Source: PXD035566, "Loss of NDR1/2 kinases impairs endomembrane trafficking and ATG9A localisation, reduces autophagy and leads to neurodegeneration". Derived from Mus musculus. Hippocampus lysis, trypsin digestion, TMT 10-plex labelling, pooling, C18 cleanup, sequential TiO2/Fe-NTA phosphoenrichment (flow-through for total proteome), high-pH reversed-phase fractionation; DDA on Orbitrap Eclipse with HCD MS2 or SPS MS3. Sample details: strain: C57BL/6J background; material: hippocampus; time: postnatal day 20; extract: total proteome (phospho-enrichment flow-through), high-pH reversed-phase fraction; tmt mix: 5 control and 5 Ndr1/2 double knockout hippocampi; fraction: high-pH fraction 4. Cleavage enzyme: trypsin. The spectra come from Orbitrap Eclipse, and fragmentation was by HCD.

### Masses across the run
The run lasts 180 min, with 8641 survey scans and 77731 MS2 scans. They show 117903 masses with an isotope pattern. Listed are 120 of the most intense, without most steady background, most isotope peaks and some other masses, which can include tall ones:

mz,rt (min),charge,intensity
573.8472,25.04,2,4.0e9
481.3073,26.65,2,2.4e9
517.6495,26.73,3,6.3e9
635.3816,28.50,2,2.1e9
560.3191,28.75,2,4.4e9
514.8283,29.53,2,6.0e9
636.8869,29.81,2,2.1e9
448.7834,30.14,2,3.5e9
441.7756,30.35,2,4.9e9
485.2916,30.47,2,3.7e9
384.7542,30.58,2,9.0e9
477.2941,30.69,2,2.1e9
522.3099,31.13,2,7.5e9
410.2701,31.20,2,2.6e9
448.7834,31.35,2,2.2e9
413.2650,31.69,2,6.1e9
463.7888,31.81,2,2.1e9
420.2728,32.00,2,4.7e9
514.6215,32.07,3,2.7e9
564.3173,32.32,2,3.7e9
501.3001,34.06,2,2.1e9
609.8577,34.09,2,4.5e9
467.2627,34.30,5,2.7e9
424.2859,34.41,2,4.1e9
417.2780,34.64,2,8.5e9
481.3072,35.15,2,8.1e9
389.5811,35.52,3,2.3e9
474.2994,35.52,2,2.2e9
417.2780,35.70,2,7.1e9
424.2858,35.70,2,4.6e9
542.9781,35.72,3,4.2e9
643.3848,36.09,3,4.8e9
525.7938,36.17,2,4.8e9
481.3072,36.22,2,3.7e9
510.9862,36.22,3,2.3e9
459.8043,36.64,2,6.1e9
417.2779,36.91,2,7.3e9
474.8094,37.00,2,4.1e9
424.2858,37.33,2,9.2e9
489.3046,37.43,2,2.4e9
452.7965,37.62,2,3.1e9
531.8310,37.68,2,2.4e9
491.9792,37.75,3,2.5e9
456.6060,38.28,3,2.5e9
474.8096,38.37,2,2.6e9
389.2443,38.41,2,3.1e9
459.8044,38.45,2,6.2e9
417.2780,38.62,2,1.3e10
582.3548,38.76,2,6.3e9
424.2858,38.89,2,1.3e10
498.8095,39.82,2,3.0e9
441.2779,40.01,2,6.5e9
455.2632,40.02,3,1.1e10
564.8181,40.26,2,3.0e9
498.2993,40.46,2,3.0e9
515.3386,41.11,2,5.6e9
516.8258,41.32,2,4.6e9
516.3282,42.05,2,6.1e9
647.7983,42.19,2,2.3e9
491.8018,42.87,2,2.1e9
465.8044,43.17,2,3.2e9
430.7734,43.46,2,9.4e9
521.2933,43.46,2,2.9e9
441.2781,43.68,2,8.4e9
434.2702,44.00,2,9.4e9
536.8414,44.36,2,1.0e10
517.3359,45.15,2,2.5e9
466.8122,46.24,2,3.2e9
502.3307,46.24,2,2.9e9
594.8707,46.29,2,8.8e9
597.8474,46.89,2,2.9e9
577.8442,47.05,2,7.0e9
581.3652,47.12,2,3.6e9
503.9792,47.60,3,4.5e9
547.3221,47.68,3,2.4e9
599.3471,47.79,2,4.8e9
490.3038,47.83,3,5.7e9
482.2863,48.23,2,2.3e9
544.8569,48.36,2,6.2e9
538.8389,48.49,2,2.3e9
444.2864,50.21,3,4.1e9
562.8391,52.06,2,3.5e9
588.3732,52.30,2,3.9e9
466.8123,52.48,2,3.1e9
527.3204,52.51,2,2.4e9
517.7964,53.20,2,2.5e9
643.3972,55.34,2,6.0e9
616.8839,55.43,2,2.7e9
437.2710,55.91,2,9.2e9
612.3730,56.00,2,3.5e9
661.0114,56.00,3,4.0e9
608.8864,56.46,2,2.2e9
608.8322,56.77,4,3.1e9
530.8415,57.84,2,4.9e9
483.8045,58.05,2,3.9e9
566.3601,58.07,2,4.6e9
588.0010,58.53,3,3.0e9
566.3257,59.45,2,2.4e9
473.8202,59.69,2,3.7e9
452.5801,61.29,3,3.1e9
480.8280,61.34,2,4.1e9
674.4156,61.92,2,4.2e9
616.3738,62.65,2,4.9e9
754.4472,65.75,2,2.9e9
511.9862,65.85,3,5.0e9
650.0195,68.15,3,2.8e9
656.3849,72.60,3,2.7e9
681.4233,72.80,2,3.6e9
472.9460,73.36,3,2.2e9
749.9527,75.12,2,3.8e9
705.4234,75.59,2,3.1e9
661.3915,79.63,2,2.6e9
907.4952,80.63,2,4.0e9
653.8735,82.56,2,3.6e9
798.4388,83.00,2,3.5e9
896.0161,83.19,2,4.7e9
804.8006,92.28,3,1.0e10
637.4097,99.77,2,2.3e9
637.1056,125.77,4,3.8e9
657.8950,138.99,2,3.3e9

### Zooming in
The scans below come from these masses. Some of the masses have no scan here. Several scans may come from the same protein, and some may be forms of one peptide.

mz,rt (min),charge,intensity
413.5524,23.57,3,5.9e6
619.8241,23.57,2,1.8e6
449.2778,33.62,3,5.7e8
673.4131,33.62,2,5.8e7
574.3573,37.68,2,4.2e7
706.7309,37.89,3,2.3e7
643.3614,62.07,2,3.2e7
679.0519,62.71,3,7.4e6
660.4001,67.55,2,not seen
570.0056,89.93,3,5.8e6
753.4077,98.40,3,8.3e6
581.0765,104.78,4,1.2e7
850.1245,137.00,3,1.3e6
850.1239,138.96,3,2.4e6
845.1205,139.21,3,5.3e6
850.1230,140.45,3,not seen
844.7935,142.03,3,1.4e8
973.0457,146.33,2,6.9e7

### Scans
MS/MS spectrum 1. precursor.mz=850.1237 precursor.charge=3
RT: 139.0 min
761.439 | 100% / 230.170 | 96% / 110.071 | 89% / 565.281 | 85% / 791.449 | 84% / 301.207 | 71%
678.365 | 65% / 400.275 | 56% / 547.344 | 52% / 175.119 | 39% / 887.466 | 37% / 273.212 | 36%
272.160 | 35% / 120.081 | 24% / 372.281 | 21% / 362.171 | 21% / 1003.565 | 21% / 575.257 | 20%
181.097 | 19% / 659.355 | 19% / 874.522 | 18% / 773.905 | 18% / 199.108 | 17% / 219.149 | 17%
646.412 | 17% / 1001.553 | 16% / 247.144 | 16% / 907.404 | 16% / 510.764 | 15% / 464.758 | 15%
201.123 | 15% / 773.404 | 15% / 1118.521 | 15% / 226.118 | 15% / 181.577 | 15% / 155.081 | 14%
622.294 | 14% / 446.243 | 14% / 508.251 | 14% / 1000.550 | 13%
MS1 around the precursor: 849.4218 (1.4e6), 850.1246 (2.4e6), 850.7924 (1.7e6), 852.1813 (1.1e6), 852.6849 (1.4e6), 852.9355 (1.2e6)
Ranked matches:
1. (+229.16)-AVFVDLEPTVIDEIRNGP(+15.99)YR, 70%
Protein: Tubulin alpha-4A chain (Tuba4a, P68368), if the peptide is right
Peak annotations:
* 175.12 = y1
* 226.12 = y3(2+)
* 508.25 = y4
* 622.29 = y5
* 446.24 = y7(2+)
* 510.76 = y8(2+)
* 773.40 = y13(2+)
* 301.21 = b1
* 400.28 = b2
* 547.34 = b3
* 646.41 = b4
* 761.44 = b5
* 874.52 = b6
* 1003.57 = b7
* 1118.52 = y9-NH3
* 273.21 = a1
* 372.28 = a2
* 181.10 = int(PT-H2O)
* 199.11 = int(PT)
* 201.12 = int(TV)
* 219.15 = int(VF-CO)
* 247.14 = int(VF)
* 362.17 = int(FVD)
* 120.08 = Imm-F
* 230.17 = cleaved tag
* 773.91 = y13(2+) iso1

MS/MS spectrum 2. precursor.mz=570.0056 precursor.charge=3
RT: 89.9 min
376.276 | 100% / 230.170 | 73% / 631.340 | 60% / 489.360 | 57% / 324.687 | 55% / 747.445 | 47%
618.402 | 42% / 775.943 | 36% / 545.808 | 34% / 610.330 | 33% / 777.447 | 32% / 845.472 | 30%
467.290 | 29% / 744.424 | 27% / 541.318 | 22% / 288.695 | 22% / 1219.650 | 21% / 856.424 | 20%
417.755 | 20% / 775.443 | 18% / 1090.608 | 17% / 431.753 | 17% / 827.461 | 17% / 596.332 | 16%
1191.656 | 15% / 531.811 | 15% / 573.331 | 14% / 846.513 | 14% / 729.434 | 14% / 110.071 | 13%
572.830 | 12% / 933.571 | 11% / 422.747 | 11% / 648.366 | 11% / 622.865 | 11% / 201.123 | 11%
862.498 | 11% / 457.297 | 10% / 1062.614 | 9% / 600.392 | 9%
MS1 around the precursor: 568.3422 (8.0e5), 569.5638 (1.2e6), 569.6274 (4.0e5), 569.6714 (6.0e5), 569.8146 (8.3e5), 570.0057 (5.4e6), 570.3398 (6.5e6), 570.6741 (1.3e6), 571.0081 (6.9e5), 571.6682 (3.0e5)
Ranked matches:
1. (+229.16)-FRDLTVEELK(+229.16), 99%
Protein: Ubiquitin-conjugating enzyme E2 variant 3 (Uevld, Q3U1V6)
Peak annotations:
* 376.28 = y1
* 489.36 = y2
* 618.40 = y3
* 747.45 = y4
* 846.51 = y5
* 648.37 = b3
* 324.69 = b3(2+)
* 862.50 = b5
* 431.75 = b5(2+)
* 1090.61 = b7
* 545.81 = b7(2+)
* 1219.65 = b8
* 610.33 = b8(2+)
* 600.39 = y3-H2O
* 729.43 = y4-H2O
* 631.34 = b3-NH3
* 744.42 = b4-NH3
* 845.47 = b5-NH3
* 422.75 = b5-H2O(2+)
* 1062.61 = a7
* 1191.66 = a8
* 201.12 = int(TV)
* 230.17 = cleaved tag

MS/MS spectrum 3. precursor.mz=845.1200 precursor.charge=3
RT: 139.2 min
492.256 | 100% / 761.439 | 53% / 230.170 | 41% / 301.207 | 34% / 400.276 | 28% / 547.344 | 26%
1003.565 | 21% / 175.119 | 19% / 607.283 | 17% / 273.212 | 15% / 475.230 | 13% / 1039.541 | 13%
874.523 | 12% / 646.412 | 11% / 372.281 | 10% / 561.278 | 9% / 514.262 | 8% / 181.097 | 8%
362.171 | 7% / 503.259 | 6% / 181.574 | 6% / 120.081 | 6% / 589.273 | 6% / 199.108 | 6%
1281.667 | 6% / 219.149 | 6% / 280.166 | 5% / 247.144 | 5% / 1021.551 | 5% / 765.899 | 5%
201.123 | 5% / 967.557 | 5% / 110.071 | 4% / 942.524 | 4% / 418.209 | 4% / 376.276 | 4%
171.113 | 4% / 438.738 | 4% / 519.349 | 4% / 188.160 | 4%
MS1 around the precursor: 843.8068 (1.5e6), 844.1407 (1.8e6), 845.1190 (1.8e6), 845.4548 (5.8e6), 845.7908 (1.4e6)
Ranked matches:
1. (+229.16)-AVFVDLEPTVIDEIRN(+0.98)GPYR, 99%
Protein: Tubulin alpha-4A chain (Tuba4a, P68368)
Peak annotations:
* 175.12 = y1
* 492.26 = y4
* 607.28 = y5
* 438.74 = y7(2+)
* 503.26 = y8(2+)
* 765.90 = y13(2+)
* 301.21 = b1
* 400.28 = b2
* 547.34 = b3
* 646.41 = b4
* 761.44 = b5
* 874.52 = b6
* 1003.57 = b7
* 1021.55 = b16(2+)
* 418.21 = y3-NH3
* 475.23 = y4-NH3
* 273.21 = a1
* 372.28 = a2
* 519.35 = a3
* 171.11 = int(PT-CO)
* 181.10 = int(PT-H2O)
* 199.11 = int(PT)
* 201.12 = int(TV)
* 219.15 = int(VF-CO)
* 247.14 = int(VF)
* 362.17 = int(FVD)
* 514.26 = int(DEIR)
* 120.08 = Imm-F
* 230.17 = cleaved tag

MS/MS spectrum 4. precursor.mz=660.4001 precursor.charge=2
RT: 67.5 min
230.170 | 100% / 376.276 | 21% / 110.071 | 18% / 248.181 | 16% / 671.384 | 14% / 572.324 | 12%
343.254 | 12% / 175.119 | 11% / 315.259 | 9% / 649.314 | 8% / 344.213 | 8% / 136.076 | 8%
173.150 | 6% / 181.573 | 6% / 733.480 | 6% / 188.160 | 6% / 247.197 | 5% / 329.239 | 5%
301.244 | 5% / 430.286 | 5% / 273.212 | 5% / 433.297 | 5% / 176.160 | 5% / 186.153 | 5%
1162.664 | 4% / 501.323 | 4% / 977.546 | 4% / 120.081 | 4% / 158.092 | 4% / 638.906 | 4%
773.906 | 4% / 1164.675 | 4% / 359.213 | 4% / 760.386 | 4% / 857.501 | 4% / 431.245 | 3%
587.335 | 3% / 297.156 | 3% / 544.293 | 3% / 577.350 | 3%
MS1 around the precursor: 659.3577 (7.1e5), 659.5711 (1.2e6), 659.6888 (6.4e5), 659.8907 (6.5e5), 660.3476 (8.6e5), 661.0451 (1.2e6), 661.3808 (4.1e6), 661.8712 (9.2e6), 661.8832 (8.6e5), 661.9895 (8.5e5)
Ranked matches:
1. (+229.16)-ISALENSK(+229.16), 99%
Protein: Serine/threonine-protein kinase tousled-like 2 (Tlk2, O55047)
Peak annotations:
* 376.28 = y1
* 577.35 = y3
* 977.55 = y7
* 343.25 = b1
* 430.29 = b2
* 501.32 = b3
* 315.26 = a1
* 230.17 = cleaved tag

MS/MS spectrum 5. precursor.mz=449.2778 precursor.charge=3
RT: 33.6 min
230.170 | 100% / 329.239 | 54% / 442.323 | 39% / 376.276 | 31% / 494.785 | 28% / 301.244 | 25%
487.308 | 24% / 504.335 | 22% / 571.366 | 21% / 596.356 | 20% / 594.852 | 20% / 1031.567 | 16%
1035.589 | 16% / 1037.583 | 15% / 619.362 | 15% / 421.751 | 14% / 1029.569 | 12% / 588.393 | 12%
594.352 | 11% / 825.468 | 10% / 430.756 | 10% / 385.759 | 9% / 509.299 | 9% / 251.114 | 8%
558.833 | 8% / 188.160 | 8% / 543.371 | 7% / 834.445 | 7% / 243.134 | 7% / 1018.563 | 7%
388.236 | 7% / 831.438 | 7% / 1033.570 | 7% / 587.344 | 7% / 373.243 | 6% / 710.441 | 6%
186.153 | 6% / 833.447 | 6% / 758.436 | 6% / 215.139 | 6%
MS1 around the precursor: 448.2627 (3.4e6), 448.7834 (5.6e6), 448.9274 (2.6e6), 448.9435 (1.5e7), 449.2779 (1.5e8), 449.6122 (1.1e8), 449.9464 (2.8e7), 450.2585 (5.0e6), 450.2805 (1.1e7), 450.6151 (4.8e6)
Ranked matches:
1. (+229.16)-VLERDQK(+229.16), 99%
Protein: Vesicle-associated membrane protein 2 (Vamp2, P63044) (or a close relative)
Peak annotations:
* 376.28 = y1
* 504.34 = y2
* 619.36 = y3
* 388.24 = y4(2+)
* 509.30 = y6(2+)
* 329.24 = b1
* 442.32 = b2
* 571.37 = b3
* 421.75 = b5(2+)
* 487.31 = y2-NH3
* 758.44 = y4-NH3
* 710.44 = b4-NH3
* 825.47 = b5-NH3
* 301.24 = a1
* 543.37 = a3
* 215.14 = int(LE-CO)
* 243.13 = int(LE)
* 230.17 = cleaved tag

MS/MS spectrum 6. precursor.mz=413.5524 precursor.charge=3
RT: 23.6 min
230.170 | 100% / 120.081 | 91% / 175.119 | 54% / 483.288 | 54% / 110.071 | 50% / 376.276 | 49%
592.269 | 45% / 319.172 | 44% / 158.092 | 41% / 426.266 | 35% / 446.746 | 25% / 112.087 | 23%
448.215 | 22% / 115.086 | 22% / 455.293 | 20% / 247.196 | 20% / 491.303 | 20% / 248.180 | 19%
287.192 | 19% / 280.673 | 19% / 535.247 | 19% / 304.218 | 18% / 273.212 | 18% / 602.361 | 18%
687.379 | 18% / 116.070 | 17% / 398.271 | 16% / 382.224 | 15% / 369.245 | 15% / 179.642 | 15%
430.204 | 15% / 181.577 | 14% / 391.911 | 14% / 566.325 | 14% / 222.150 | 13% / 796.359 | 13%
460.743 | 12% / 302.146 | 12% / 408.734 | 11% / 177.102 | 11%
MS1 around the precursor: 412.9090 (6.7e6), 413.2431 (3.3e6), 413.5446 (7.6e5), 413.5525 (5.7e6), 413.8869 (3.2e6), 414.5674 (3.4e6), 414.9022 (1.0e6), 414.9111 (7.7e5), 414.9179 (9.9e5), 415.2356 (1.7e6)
Ranked matches:
1. (+229.16)-GRGFGSEGSR, 99%
Protein: a variant or close relative of RNA-binding protein 8A (Rbm8a, Q9CWZ3)
Peak annotations:
* 175.12 = y1
* 319.17 = y3
* 448.22 = y4
* 535.25 = y5
* 592.27 = y6
* 796.36 = y8
* 287.19 = b1
* 222.15 = b2(2+)
* 460.74 = b7(2+)
* 158.09 = y1-NH3
* 302.15 = y3-NH3
* 430.20 = y4-H2O
* 426.27 = b2-NH3
* 483.29 = b3-NH3
* 687.38 = b5-NH3
* 112.09 = Imm-R-NH3
* 120.08 = Imm-F
* 230.17 = cleaved tag

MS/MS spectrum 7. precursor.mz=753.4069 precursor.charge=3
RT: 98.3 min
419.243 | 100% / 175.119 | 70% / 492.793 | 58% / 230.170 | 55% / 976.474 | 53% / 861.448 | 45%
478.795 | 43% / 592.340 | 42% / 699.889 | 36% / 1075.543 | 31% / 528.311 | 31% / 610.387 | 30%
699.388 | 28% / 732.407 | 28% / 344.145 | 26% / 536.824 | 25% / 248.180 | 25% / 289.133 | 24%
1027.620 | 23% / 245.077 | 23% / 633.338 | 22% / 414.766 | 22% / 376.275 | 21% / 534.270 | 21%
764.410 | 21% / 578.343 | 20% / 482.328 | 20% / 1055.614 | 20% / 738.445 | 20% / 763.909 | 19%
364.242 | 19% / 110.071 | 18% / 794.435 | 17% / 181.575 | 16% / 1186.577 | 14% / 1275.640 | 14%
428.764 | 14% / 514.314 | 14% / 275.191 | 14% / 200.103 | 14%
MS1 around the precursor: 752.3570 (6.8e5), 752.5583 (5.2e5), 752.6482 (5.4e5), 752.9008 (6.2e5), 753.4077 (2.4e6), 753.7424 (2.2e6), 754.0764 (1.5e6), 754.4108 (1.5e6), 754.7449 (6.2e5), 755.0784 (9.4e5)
Ranked matches:
1. (+229.16)-RLQQTQAQVDEVVDIMR, 99%
Protein: Vesicle-associated membrane protein 2 (Vamp2, P63044)
Peak annotations:
* 175.12 = y1
* 419.24 = y3
* 534.27 = y4
* 633.34 = y5
* 732.41 = y6
* 861.45 = y7
* 976.47 = y8
* 1075.54 = y9
* 428.76 = b5(2+)
* 492.79 = b6(2+)
* 1055.61 = b7
* 528.31 = b7(2+)
* 592.34 = b8(2+)
* 699.39 = b10(2+)
* 763.91 = b11(2+)
* 289.13 = y2-NH3
* 1186.58 = y10-NH3
* 482.33 = b2-NH3
* 610.39 = b3-NH3
* 738.45 = b4-NH3
* 1027.62 = a7
* 200.10 = int(QA)
* 245.08 = int(DE)
* 344.15 = int(VDE)
* 230.17 = cleaved tag
* 699.89 = b10(2+) iso1
* 764.41 = b11(2+) iso1

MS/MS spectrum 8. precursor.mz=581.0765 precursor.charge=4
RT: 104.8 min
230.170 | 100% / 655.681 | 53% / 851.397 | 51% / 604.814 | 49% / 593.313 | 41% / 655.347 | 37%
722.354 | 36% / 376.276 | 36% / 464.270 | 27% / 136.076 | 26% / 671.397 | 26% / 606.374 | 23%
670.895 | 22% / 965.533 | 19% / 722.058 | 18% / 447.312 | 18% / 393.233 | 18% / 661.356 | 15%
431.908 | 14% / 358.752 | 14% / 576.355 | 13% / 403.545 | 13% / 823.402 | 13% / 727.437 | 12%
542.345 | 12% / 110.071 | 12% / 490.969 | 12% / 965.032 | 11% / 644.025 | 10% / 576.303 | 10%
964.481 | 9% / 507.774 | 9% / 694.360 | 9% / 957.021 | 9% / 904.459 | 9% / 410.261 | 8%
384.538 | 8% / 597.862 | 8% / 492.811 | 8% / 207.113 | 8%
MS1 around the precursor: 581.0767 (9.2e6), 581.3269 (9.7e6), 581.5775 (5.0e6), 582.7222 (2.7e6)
Ranked matches:
1. (+229.16)-YAEEELEQVREALRK(+229.16), 99%
Protein: Stromal interaction molecule 1 (Stim1, P70302)
Peak annotations:
* 376.28 = y1
* 358.75 = y4(2+)
* 410.26 = y8(3+)
* 490.97 = y10(3+)
* 965.03 = y14(2+)
* 393.23 = b1
* 464.27 = b2
* 593.31 = b3
* 722.35 = b4
* 851.40 = b5
* 964.48 = b6
* 492.81 = y6-NH3(2+)
* 542.35 = y7-NH3(2+)
* 606.37 = y8-NH3(2+)
* 670.90 = y9-NH3(2+)
* 727.44 = y10-NH3(2+)
* 694.36 = a4
* 823.40 = a5
* 136.08 = Imm-Y
* 230.17 = cleaved tag
* 671.40 = y9-NH3(2+) iso1
* 965.53 = y14(2+) iso1

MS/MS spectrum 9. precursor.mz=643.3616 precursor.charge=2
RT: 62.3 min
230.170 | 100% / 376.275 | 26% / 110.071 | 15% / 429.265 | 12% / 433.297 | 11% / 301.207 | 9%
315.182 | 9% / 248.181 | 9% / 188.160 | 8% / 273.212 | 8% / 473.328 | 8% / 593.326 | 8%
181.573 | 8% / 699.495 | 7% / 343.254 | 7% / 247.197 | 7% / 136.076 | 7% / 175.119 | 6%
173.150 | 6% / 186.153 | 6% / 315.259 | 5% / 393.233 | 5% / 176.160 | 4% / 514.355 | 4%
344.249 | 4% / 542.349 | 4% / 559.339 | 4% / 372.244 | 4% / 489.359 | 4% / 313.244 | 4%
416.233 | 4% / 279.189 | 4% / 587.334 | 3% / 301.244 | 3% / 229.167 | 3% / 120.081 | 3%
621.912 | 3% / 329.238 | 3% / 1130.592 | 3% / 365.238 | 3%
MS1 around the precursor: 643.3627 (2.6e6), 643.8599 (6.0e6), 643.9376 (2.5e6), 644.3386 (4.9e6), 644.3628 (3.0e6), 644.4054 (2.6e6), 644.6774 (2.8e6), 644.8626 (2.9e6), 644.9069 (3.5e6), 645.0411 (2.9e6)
Ranked matches:
1. (+229.16)-YFGESPK(+229.16), 95%
Protein: Formin-like protein 3 (Fmnl3, Q6ZPF4)
Peak annotations:
* 376.28 = y1
* 473.33 = y2
* 393.23 = b1
* 542.35 = y3-H2O
* 365.24 = a1
* 120.08 = Imm-F
* 136.08 = Imm-Y
* 230.17 = cleaved tag

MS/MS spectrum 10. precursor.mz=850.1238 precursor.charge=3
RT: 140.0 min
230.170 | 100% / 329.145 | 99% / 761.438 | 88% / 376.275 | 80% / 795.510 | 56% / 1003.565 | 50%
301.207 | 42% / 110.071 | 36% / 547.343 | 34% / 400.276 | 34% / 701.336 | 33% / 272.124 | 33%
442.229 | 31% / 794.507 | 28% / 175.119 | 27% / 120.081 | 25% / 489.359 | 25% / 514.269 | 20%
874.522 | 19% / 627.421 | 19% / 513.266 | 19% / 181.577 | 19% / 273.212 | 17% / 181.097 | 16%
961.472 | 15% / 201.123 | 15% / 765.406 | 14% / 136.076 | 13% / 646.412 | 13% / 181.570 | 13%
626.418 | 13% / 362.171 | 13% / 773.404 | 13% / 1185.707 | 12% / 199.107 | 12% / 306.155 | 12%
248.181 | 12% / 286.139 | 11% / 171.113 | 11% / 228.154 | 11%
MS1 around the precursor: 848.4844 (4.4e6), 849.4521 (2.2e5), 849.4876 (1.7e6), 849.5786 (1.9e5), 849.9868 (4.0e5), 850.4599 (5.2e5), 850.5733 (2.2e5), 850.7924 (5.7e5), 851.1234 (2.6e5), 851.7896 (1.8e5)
Ranked matches:
1. (+229.16)-AVFVDLEP(+15.99)TVIDEIRNGPYR, 20%
2. (+229.16)-AVFVDLEPTVIDEIRNGP(+15.99)YR, 15%
Protein: Tubulin alpha-4A chain (Tuba4a, P68368), if the peptide is right
Peak annotations (first sequence):
* 175.12 = y1
* 773.40 = y13(2+)
* 301.21 = b1
* 400.28 = b2
* 547.34 = b3
* 646.41 = b4
* 761.44 = b5
* 874.52 = b6
* 1003.57 = b7
* 273.21 = a1
* 362.17 = int(FVD)
* 120.08 = Imm-F
* 136.08 = Imm-Y
* 230.17 = cleaved tag

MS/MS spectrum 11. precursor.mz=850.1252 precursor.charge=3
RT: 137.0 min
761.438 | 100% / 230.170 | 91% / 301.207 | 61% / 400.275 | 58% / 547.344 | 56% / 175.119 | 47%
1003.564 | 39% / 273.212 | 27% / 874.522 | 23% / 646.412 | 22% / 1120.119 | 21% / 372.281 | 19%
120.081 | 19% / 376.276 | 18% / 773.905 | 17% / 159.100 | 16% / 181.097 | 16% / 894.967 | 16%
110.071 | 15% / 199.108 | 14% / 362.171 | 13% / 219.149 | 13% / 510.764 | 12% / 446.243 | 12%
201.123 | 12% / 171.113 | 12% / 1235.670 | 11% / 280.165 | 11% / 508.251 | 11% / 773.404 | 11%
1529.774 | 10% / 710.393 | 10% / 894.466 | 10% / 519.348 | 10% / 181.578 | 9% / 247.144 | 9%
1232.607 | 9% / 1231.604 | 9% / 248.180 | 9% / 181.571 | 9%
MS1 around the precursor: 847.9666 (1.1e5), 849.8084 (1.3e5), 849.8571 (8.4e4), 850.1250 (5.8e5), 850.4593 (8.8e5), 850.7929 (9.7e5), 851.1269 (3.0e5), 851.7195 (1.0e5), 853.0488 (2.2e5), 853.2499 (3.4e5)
Against scan 3, the neutral mass is about 15.02 Da heavier. Recurring here: scan 3's b1, b2, b3, b4, b5, b6, b7 and y1. Moved by the same mass, divided by the ion's charge: scan 3's y7(2+) to 446.24, y8(2+) to 510.76, y13(2+) to 773.40.
Ranked matches:
1. (+229.16)-AVFVDLEPTVIDEIRNGP(+15.99)YR, 70%
Protein: Tubulin alpha-4A chain (Tuba4a, P68368), if the peptide is right
Peak annotations:
* 175.12 = y1
* 508.25 = y4
* 446.24 = y7(2+)
* 510.76 = y8(2+)
* 773.40 = y13(2+)
* 894.47 = y15(2+)
* 301.21 = b1
* 400.28 = b2
* 547.34 = b3
* 646.41 = b4
* 761.44 = b5
* 874.52 = b6
* 1003.56 = b7
* 1231.60 = y10-NH3
* 273.21 = a1
* 372.28 = a2
* 519.35 = a3
* 171.11 = int(PT-CO)
* 181.10 = int(PT-H2O)
* 199.11 = int(PT)
* 201.12 = int(TV)
* 219.15 = int(VF-CO)
* 247.14 = int(VF)
* 362.17 = int(FVD)
* 120.08 = Imm-F
* 230.17 = cleaved tag
* 773.91 = y13(2+) iso1
* 894.97 = y15(2+) iso1
* 1232.61 = y10-NH3 iso1

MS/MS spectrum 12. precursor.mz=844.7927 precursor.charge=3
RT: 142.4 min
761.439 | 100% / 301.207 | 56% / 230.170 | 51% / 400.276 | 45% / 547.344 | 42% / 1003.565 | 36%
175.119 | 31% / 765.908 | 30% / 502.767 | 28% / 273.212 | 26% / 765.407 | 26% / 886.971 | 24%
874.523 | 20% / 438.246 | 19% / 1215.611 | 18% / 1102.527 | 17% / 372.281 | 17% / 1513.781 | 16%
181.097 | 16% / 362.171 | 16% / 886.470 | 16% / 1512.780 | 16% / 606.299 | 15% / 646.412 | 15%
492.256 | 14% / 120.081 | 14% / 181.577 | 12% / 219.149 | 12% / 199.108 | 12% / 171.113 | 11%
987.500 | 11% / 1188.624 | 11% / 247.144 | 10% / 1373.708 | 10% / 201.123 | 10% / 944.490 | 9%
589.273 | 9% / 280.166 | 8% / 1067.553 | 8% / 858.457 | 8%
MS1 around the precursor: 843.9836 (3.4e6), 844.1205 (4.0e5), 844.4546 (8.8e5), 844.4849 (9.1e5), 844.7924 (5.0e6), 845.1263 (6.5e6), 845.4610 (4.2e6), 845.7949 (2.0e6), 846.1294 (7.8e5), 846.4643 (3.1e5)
Compared with scan 3, this peptide measures about 0.98 Da lighter. The peaks in common include that scan's b2, b3, b4, b5, b6, b7, y1 and y4. Moved by the same mass, divided by the ion's charge: scan 3's y5 to 606.30, y7(2+) to 438.25, y8(2+) to 502.77, y13(2+) to 765.41.
Ranked matches:
1. (+229.16)-AVFVDLEPTVIDEIRNGPYR, 99%
Protein: Tubulin alpha-4A chain (Tuba4a, P68368)
Peak annotations:
* 175.12 = y1
* 492.26 = y4
* 606.30 = y5
* 438.25 = y7(2+)
* 502.77 = y8(2+)
* 765.41 = y13(2+)
* 886.47 = y15(2+)
* 301.21 = b1
* 400.28 = b2
* 547.34 = b3
* 646.41 = b4
* 761.44 = b5
* 874.52 = b6
* 1003.57 = b7
* 589.27 = y5-NH3
* 858.46 = y7-NH3
* 987.50 = y8-NH3
* 1102.53 = y9-NH3
* 1215.61 = y10-NH3
* 1512.78 = y13-NH3
* 273.21 = a1
* 372.28 = a2
* 171.11 = int(PT-CO)
* 181.10 = int(PT-H2O)
* 199.11 = int(PT)
* 201.12 = int(TV)
* 219.15 = int(VF-CO)
* 247.14 = int(VF)
* 362.17 = int(FVD)
* 120.08 = Imm-F
* 230.17 = cleaved tag
* 765.91 = y13(2+) iso1
* 886.97 = y15(2+) iso1
* 1513.78 = y13-NH3 iso1

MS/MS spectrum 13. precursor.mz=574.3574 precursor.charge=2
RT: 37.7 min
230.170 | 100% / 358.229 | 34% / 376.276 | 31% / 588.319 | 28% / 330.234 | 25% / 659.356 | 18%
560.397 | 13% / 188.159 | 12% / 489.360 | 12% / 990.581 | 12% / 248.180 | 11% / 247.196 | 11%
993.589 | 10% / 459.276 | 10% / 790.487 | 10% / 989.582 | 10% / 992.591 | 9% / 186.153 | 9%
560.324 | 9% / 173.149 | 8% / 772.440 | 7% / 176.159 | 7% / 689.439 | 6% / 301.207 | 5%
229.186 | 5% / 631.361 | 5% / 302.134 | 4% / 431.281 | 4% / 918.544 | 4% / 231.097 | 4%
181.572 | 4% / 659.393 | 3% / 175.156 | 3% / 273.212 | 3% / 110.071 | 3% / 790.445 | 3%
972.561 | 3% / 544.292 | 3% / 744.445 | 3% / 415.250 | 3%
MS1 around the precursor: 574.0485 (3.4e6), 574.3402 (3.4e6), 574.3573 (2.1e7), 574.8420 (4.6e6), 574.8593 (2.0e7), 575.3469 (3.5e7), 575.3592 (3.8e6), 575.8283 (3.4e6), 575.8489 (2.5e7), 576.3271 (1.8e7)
Ranked matches:
1. (+229.16)-ASAAELK(+229.16), 35%
Peak annotations:
* 376.28 = y1
* 489.36 = y2
* 689.44 = y4
* 301.21 = b1
* 459.28 = b3
* 659.36 = b5
* 772.44 = b6
* 415.25 = y6-H2O(2+)
* 273.21 = a1
* 431.28 = a3
* 631.36 = a5
* 744.45 = a6
* 230.17 = cleaved tag

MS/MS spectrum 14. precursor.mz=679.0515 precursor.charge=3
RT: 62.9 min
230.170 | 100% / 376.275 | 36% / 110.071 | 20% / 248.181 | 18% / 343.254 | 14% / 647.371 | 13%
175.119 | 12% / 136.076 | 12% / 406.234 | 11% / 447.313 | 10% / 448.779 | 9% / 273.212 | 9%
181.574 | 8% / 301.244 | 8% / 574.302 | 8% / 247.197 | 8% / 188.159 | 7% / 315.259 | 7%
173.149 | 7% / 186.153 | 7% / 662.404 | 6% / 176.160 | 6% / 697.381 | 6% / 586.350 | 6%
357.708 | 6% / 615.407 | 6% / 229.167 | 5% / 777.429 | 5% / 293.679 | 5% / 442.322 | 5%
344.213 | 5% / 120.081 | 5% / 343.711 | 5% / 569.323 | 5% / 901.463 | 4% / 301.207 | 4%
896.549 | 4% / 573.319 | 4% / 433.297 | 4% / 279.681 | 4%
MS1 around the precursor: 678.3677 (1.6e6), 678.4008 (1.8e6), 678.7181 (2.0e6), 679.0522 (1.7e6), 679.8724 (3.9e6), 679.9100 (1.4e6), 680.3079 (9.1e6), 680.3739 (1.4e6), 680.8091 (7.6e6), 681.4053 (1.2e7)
Ranked matches:
1. (+229.16)-RAEQPLYGLDGSAAK(+229.16) as its M+1 isotope, 99%
Protein: Serine/threonine-protein kinase tousled-like 2 (Tlk2, O55047)
Peak annotations:
* 376.28 = y1
* 447.31 = y2
* 662.40 = y5
* 777.43 = y6
* 586.35 = b3
* 293.68 = b3(2+)
* 357.71 = b4(2+)
* 406.23 = b5(2+)
* 569.32 = b3-NH3
* 697.38 = b4-NH3
* 136.08 = Imm-Y
* 230.17 = cleaved tag

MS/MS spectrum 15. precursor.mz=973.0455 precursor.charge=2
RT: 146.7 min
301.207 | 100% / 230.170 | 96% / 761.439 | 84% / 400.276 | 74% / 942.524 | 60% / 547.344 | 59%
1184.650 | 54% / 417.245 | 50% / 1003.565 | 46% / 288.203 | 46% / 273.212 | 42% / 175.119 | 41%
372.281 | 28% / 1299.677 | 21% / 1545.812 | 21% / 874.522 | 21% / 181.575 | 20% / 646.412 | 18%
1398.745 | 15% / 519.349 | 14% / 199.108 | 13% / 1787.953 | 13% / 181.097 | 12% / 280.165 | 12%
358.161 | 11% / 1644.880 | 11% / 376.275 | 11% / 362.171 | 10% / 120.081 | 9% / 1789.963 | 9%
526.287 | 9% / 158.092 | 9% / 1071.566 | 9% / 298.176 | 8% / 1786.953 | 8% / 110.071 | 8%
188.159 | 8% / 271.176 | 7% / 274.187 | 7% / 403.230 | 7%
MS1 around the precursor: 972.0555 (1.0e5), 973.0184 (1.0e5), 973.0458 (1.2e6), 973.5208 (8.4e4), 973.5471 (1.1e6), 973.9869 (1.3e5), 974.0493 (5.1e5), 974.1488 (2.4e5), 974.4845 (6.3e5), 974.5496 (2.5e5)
Against scan 12, this peptide measures about 587.28 Da lighter. Recurring here: scan 12's b1, b2, b3, b4, b5, b6, b7 and y1.
Ranked matches:
1. (+229.16)-AVFVDLEPTVIDEIR, 99%
Protein: Tubulin alpha-4A chain (Tuba4a, P68368)
Peak annotations:
* 175.12 = y1
* 288.20 = y2
* 417.25 = y3
* 942.52 = y8
* 1071.57 = y9
* 1184.65 = y10
* 1299.68 = y11
* 1398.75 = y12
* 1545.81 = y13
* 1644.88 = y14
* 301.21 = b1
* 400.28 = b2
* 547.34 = b3
* 646.41 = b4
* 761.44 = b5
* 874.52 = b6
* 1003.57 = b7
* 158.09 = y1-NH3
* 271.18 = y2-NH3
* 273.21 = a1
* 372.28 = a2
* 519.35 = a3
* 181.10 = int(PT-H2O)
* 199.11 = int(PT)
* 280.17 = int(PTV-H2O)
* 298.18 = int(PTV)
* 358.16 = int(DLE)
* 362.17 = int(FVD)
* 526.29 = int(PTVID)
* 120.08 = Imm-F
* 230.17 = cleaved tag

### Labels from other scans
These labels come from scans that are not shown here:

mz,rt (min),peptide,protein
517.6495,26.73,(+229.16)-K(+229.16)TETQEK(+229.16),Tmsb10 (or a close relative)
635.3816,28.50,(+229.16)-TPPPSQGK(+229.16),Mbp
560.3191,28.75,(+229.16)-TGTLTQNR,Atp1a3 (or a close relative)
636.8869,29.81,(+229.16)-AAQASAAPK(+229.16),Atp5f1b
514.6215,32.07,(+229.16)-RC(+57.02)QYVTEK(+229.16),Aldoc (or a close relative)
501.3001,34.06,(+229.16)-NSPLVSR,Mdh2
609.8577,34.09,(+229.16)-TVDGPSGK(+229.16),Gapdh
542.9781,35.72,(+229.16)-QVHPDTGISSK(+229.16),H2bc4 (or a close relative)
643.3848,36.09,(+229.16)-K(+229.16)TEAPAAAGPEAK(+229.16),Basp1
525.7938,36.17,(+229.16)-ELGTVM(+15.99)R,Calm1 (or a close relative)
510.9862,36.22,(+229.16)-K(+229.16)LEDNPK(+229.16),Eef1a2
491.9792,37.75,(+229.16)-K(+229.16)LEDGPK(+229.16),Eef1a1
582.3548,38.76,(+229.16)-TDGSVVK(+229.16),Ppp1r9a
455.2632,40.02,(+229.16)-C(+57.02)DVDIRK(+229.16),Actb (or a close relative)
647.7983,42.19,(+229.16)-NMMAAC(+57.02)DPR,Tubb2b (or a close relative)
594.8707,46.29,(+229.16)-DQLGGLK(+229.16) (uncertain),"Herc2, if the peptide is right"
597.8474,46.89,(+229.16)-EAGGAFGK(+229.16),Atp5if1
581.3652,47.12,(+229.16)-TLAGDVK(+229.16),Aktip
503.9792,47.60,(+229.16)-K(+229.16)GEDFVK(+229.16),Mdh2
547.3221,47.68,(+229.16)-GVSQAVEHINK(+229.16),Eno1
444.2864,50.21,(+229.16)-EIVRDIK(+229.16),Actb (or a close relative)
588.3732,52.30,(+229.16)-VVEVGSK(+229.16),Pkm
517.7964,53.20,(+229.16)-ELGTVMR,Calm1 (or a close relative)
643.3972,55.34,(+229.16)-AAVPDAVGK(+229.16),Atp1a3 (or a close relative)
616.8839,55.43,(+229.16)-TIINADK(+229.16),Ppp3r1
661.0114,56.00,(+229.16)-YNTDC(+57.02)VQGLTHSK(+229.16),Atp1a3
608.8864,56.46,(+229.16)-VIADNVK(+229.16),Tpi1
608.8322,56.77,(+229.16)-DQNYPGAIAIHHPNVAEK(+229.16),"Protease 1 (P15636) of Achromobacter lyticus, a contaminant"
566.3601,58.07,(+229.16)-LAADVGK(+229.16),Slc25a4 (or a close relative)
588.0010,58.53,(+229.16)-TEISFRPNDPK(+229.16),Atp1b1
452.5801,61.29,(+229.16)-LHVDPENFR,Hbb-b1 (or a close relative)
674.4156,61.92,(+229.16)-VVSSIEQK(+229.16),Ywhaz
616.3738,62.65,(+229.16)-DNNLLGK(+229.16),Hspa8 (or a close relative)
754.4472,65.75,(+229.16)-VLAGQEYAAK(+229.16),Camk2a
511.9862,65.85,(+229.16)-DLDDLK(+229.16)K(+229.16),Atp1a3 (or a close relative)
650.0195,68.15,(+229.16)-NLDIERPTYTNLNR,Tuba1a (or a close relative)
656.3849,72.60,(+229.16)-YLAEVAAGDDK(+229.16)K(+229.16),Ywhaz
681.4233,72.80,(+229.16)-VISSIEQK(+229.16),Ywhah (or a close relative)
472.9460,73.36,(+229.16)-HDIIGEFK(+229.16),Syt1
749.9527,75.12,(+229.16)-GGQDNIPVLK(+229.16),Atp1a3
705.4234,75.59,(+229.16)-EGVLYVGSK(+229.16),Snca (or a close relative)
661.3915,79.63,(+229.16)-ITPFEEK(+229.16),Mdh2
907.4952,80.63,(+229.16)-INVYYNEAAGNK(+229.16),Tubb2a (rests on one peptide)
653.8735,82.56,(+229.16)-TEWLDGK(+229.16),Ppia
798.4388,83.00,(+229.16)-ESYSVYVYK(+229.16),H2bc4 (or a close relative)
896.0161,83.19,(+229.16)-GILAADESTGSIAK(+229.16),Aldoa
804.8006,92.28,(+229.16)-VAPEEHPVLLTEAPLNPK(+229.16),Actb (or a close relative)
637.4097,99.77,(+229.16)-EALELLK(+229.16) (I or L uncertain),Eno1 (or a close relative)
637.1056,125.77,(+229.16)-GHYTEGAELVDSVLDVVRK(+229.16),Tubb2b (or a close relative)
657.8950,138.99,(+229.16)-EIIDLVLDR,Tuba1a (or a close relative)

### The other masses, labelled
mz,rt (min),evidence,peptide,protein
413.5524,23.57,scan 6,(+229.16)-GRGFGSEGSR,a variant or close relative of Rbm8a
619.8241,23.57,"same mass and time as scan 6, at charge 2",(+229.16)-GRGFGSEGSR,a variant or close relative of Rbm8a
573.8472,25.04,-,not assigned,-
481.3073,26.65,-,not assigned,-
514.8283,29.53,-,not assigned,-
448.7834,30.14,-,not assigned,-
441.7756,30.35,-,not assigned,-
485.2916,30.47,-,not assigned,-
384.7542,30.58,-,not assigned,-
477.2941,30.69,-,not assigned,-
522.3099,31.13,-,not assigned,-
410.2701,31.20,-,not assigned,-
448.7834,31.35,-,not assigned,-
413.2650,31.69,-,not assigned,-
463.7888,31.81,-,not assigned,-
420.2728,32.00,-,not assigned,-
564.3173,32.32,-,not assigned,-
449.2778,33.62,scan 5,(+229.16)-VLERDQK(+229.16),Vamp2 (or a close relative)
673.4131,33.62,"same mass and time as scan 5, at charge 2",(+229.16)-VLERDQK(+229.16),Vamp2 (or a close relative)
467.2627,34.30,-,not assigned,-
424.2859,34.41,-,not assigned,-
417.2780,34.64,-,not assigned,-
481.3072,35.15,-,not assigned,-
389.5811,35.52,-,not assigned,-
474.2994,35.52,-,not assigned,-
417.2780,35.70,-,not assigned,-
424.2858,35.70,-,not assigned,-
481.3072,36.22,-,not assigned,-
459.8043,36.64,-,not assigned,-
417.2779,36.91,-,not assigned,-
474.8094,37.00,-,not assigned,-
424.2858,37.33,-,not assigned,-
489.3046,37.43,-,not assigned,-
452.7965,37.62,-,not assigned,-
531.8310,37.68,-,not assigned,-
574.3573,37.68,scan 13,(+229.16)-ASAAELK(+229.16) (only a guess),-
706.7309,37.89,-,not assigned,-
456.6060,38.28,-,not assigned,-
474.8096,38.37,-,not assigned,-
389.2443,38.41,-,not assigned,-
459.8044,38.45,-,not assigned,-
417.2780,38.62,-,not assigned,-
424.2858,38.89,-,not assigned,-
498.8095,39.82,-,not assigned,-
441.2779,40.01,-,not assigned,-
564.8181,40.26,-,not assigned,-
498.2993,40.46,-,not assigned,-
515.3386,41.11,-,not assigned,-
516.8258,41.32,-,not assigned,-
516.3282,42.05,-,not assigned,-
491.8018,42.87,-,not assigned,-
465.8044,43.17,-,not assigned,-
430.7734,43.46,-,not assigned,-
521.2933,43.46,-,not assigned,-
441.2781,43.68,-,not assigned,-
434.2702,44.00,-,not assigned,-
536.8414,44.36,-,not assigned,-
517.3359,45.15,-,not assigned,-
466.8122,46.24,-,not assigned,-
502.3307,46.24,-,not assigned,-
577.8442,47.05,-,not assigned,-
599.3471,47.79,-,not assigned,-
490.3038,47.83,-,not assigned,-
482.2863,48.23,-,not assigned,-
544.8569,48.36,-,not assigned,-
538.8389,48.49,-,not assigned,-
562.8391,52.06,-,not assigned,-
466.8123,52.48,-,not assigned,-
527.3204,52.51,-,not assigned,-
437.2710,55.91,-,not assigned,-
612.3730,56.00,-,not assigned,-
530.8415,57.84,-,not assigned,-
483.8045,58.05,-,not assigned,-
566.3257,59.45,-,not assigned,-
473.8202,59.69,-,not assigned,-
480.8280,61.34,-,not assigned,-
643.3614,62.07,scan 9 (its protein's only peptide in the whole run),(+229.16)-YFGESPK(+229.16),Fmnl3 (rests on one peptide)
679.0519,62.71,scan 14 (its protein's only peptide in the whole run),(+229.16)-RAEQPLYGLDGSAAK(+229.16) as its M+1 isotope,Tlk2 (rests on one peptide)
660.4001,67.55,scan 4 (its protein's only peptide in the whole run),(+229.16)-ISALENSK(+229.16),Tlk2 (rests on one peptide)
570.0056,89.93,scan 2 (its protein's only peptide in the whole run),(+229.16)-FRDLTVEELK(+229.16),Uevld (rests on one peptide)
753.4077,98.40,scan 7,(+229.16)-RLQQTQAQVDEVVDIMR,Vamp2
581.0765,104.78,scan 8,(+229.16)-YAEEELEQVREALRK(+229.16),Stim1
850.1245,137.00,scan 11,(+229.16)-AVFVDLEPTVIDEIRNGP(+15.99)YR (uncertain),"Tuba4a, if the peptide is right"
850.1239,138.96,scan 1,(+229.16)-AVFVDLEPTVIDEIRNGP(+15.99)YR (uncertain),"Tuba4a, if the peptide is right"
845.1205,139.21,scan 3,(+229.16)-AVFVDLEPTVIDEIRN(+0.98)GPYR,Tuba4a
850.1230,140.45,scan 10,(+229.16)-AVFVDLEP(+15.99)TVIDEIRNGPYR (only a guess),"Tuba4a, if the peptide is right"
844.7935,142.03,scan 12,(+229.16)-AVFVDLEPTVIDEIRNGPYR,Tuba4a
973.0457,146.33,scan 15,(+229.16)-AVFVDLEPTVIDEIR,Tuba4a

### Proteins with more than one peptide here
- Scans 3, 12 and 15: 2 peptides of Tubulin alpha-4A chain (Tuba4a, P68368). These scans cover residues 65-84 of its 448 residues. Scans 1, 10 and 11 may belong here too.
- Scans 4 and 14: 2 peptides of Serine/threonine-protein kinase tousled-like 2 (Tlk2, O55047). These scans cover residues 91-105 and 185-192 of its 718 residues.
- Scans 5 and 7: 2 peptides of Vesicle-associated membrane protein 2 (Vamp2, P63044). These scans cover residues 31-47 and 53-59 of its 116 residues. 1 of the peptides could also come from a close relative.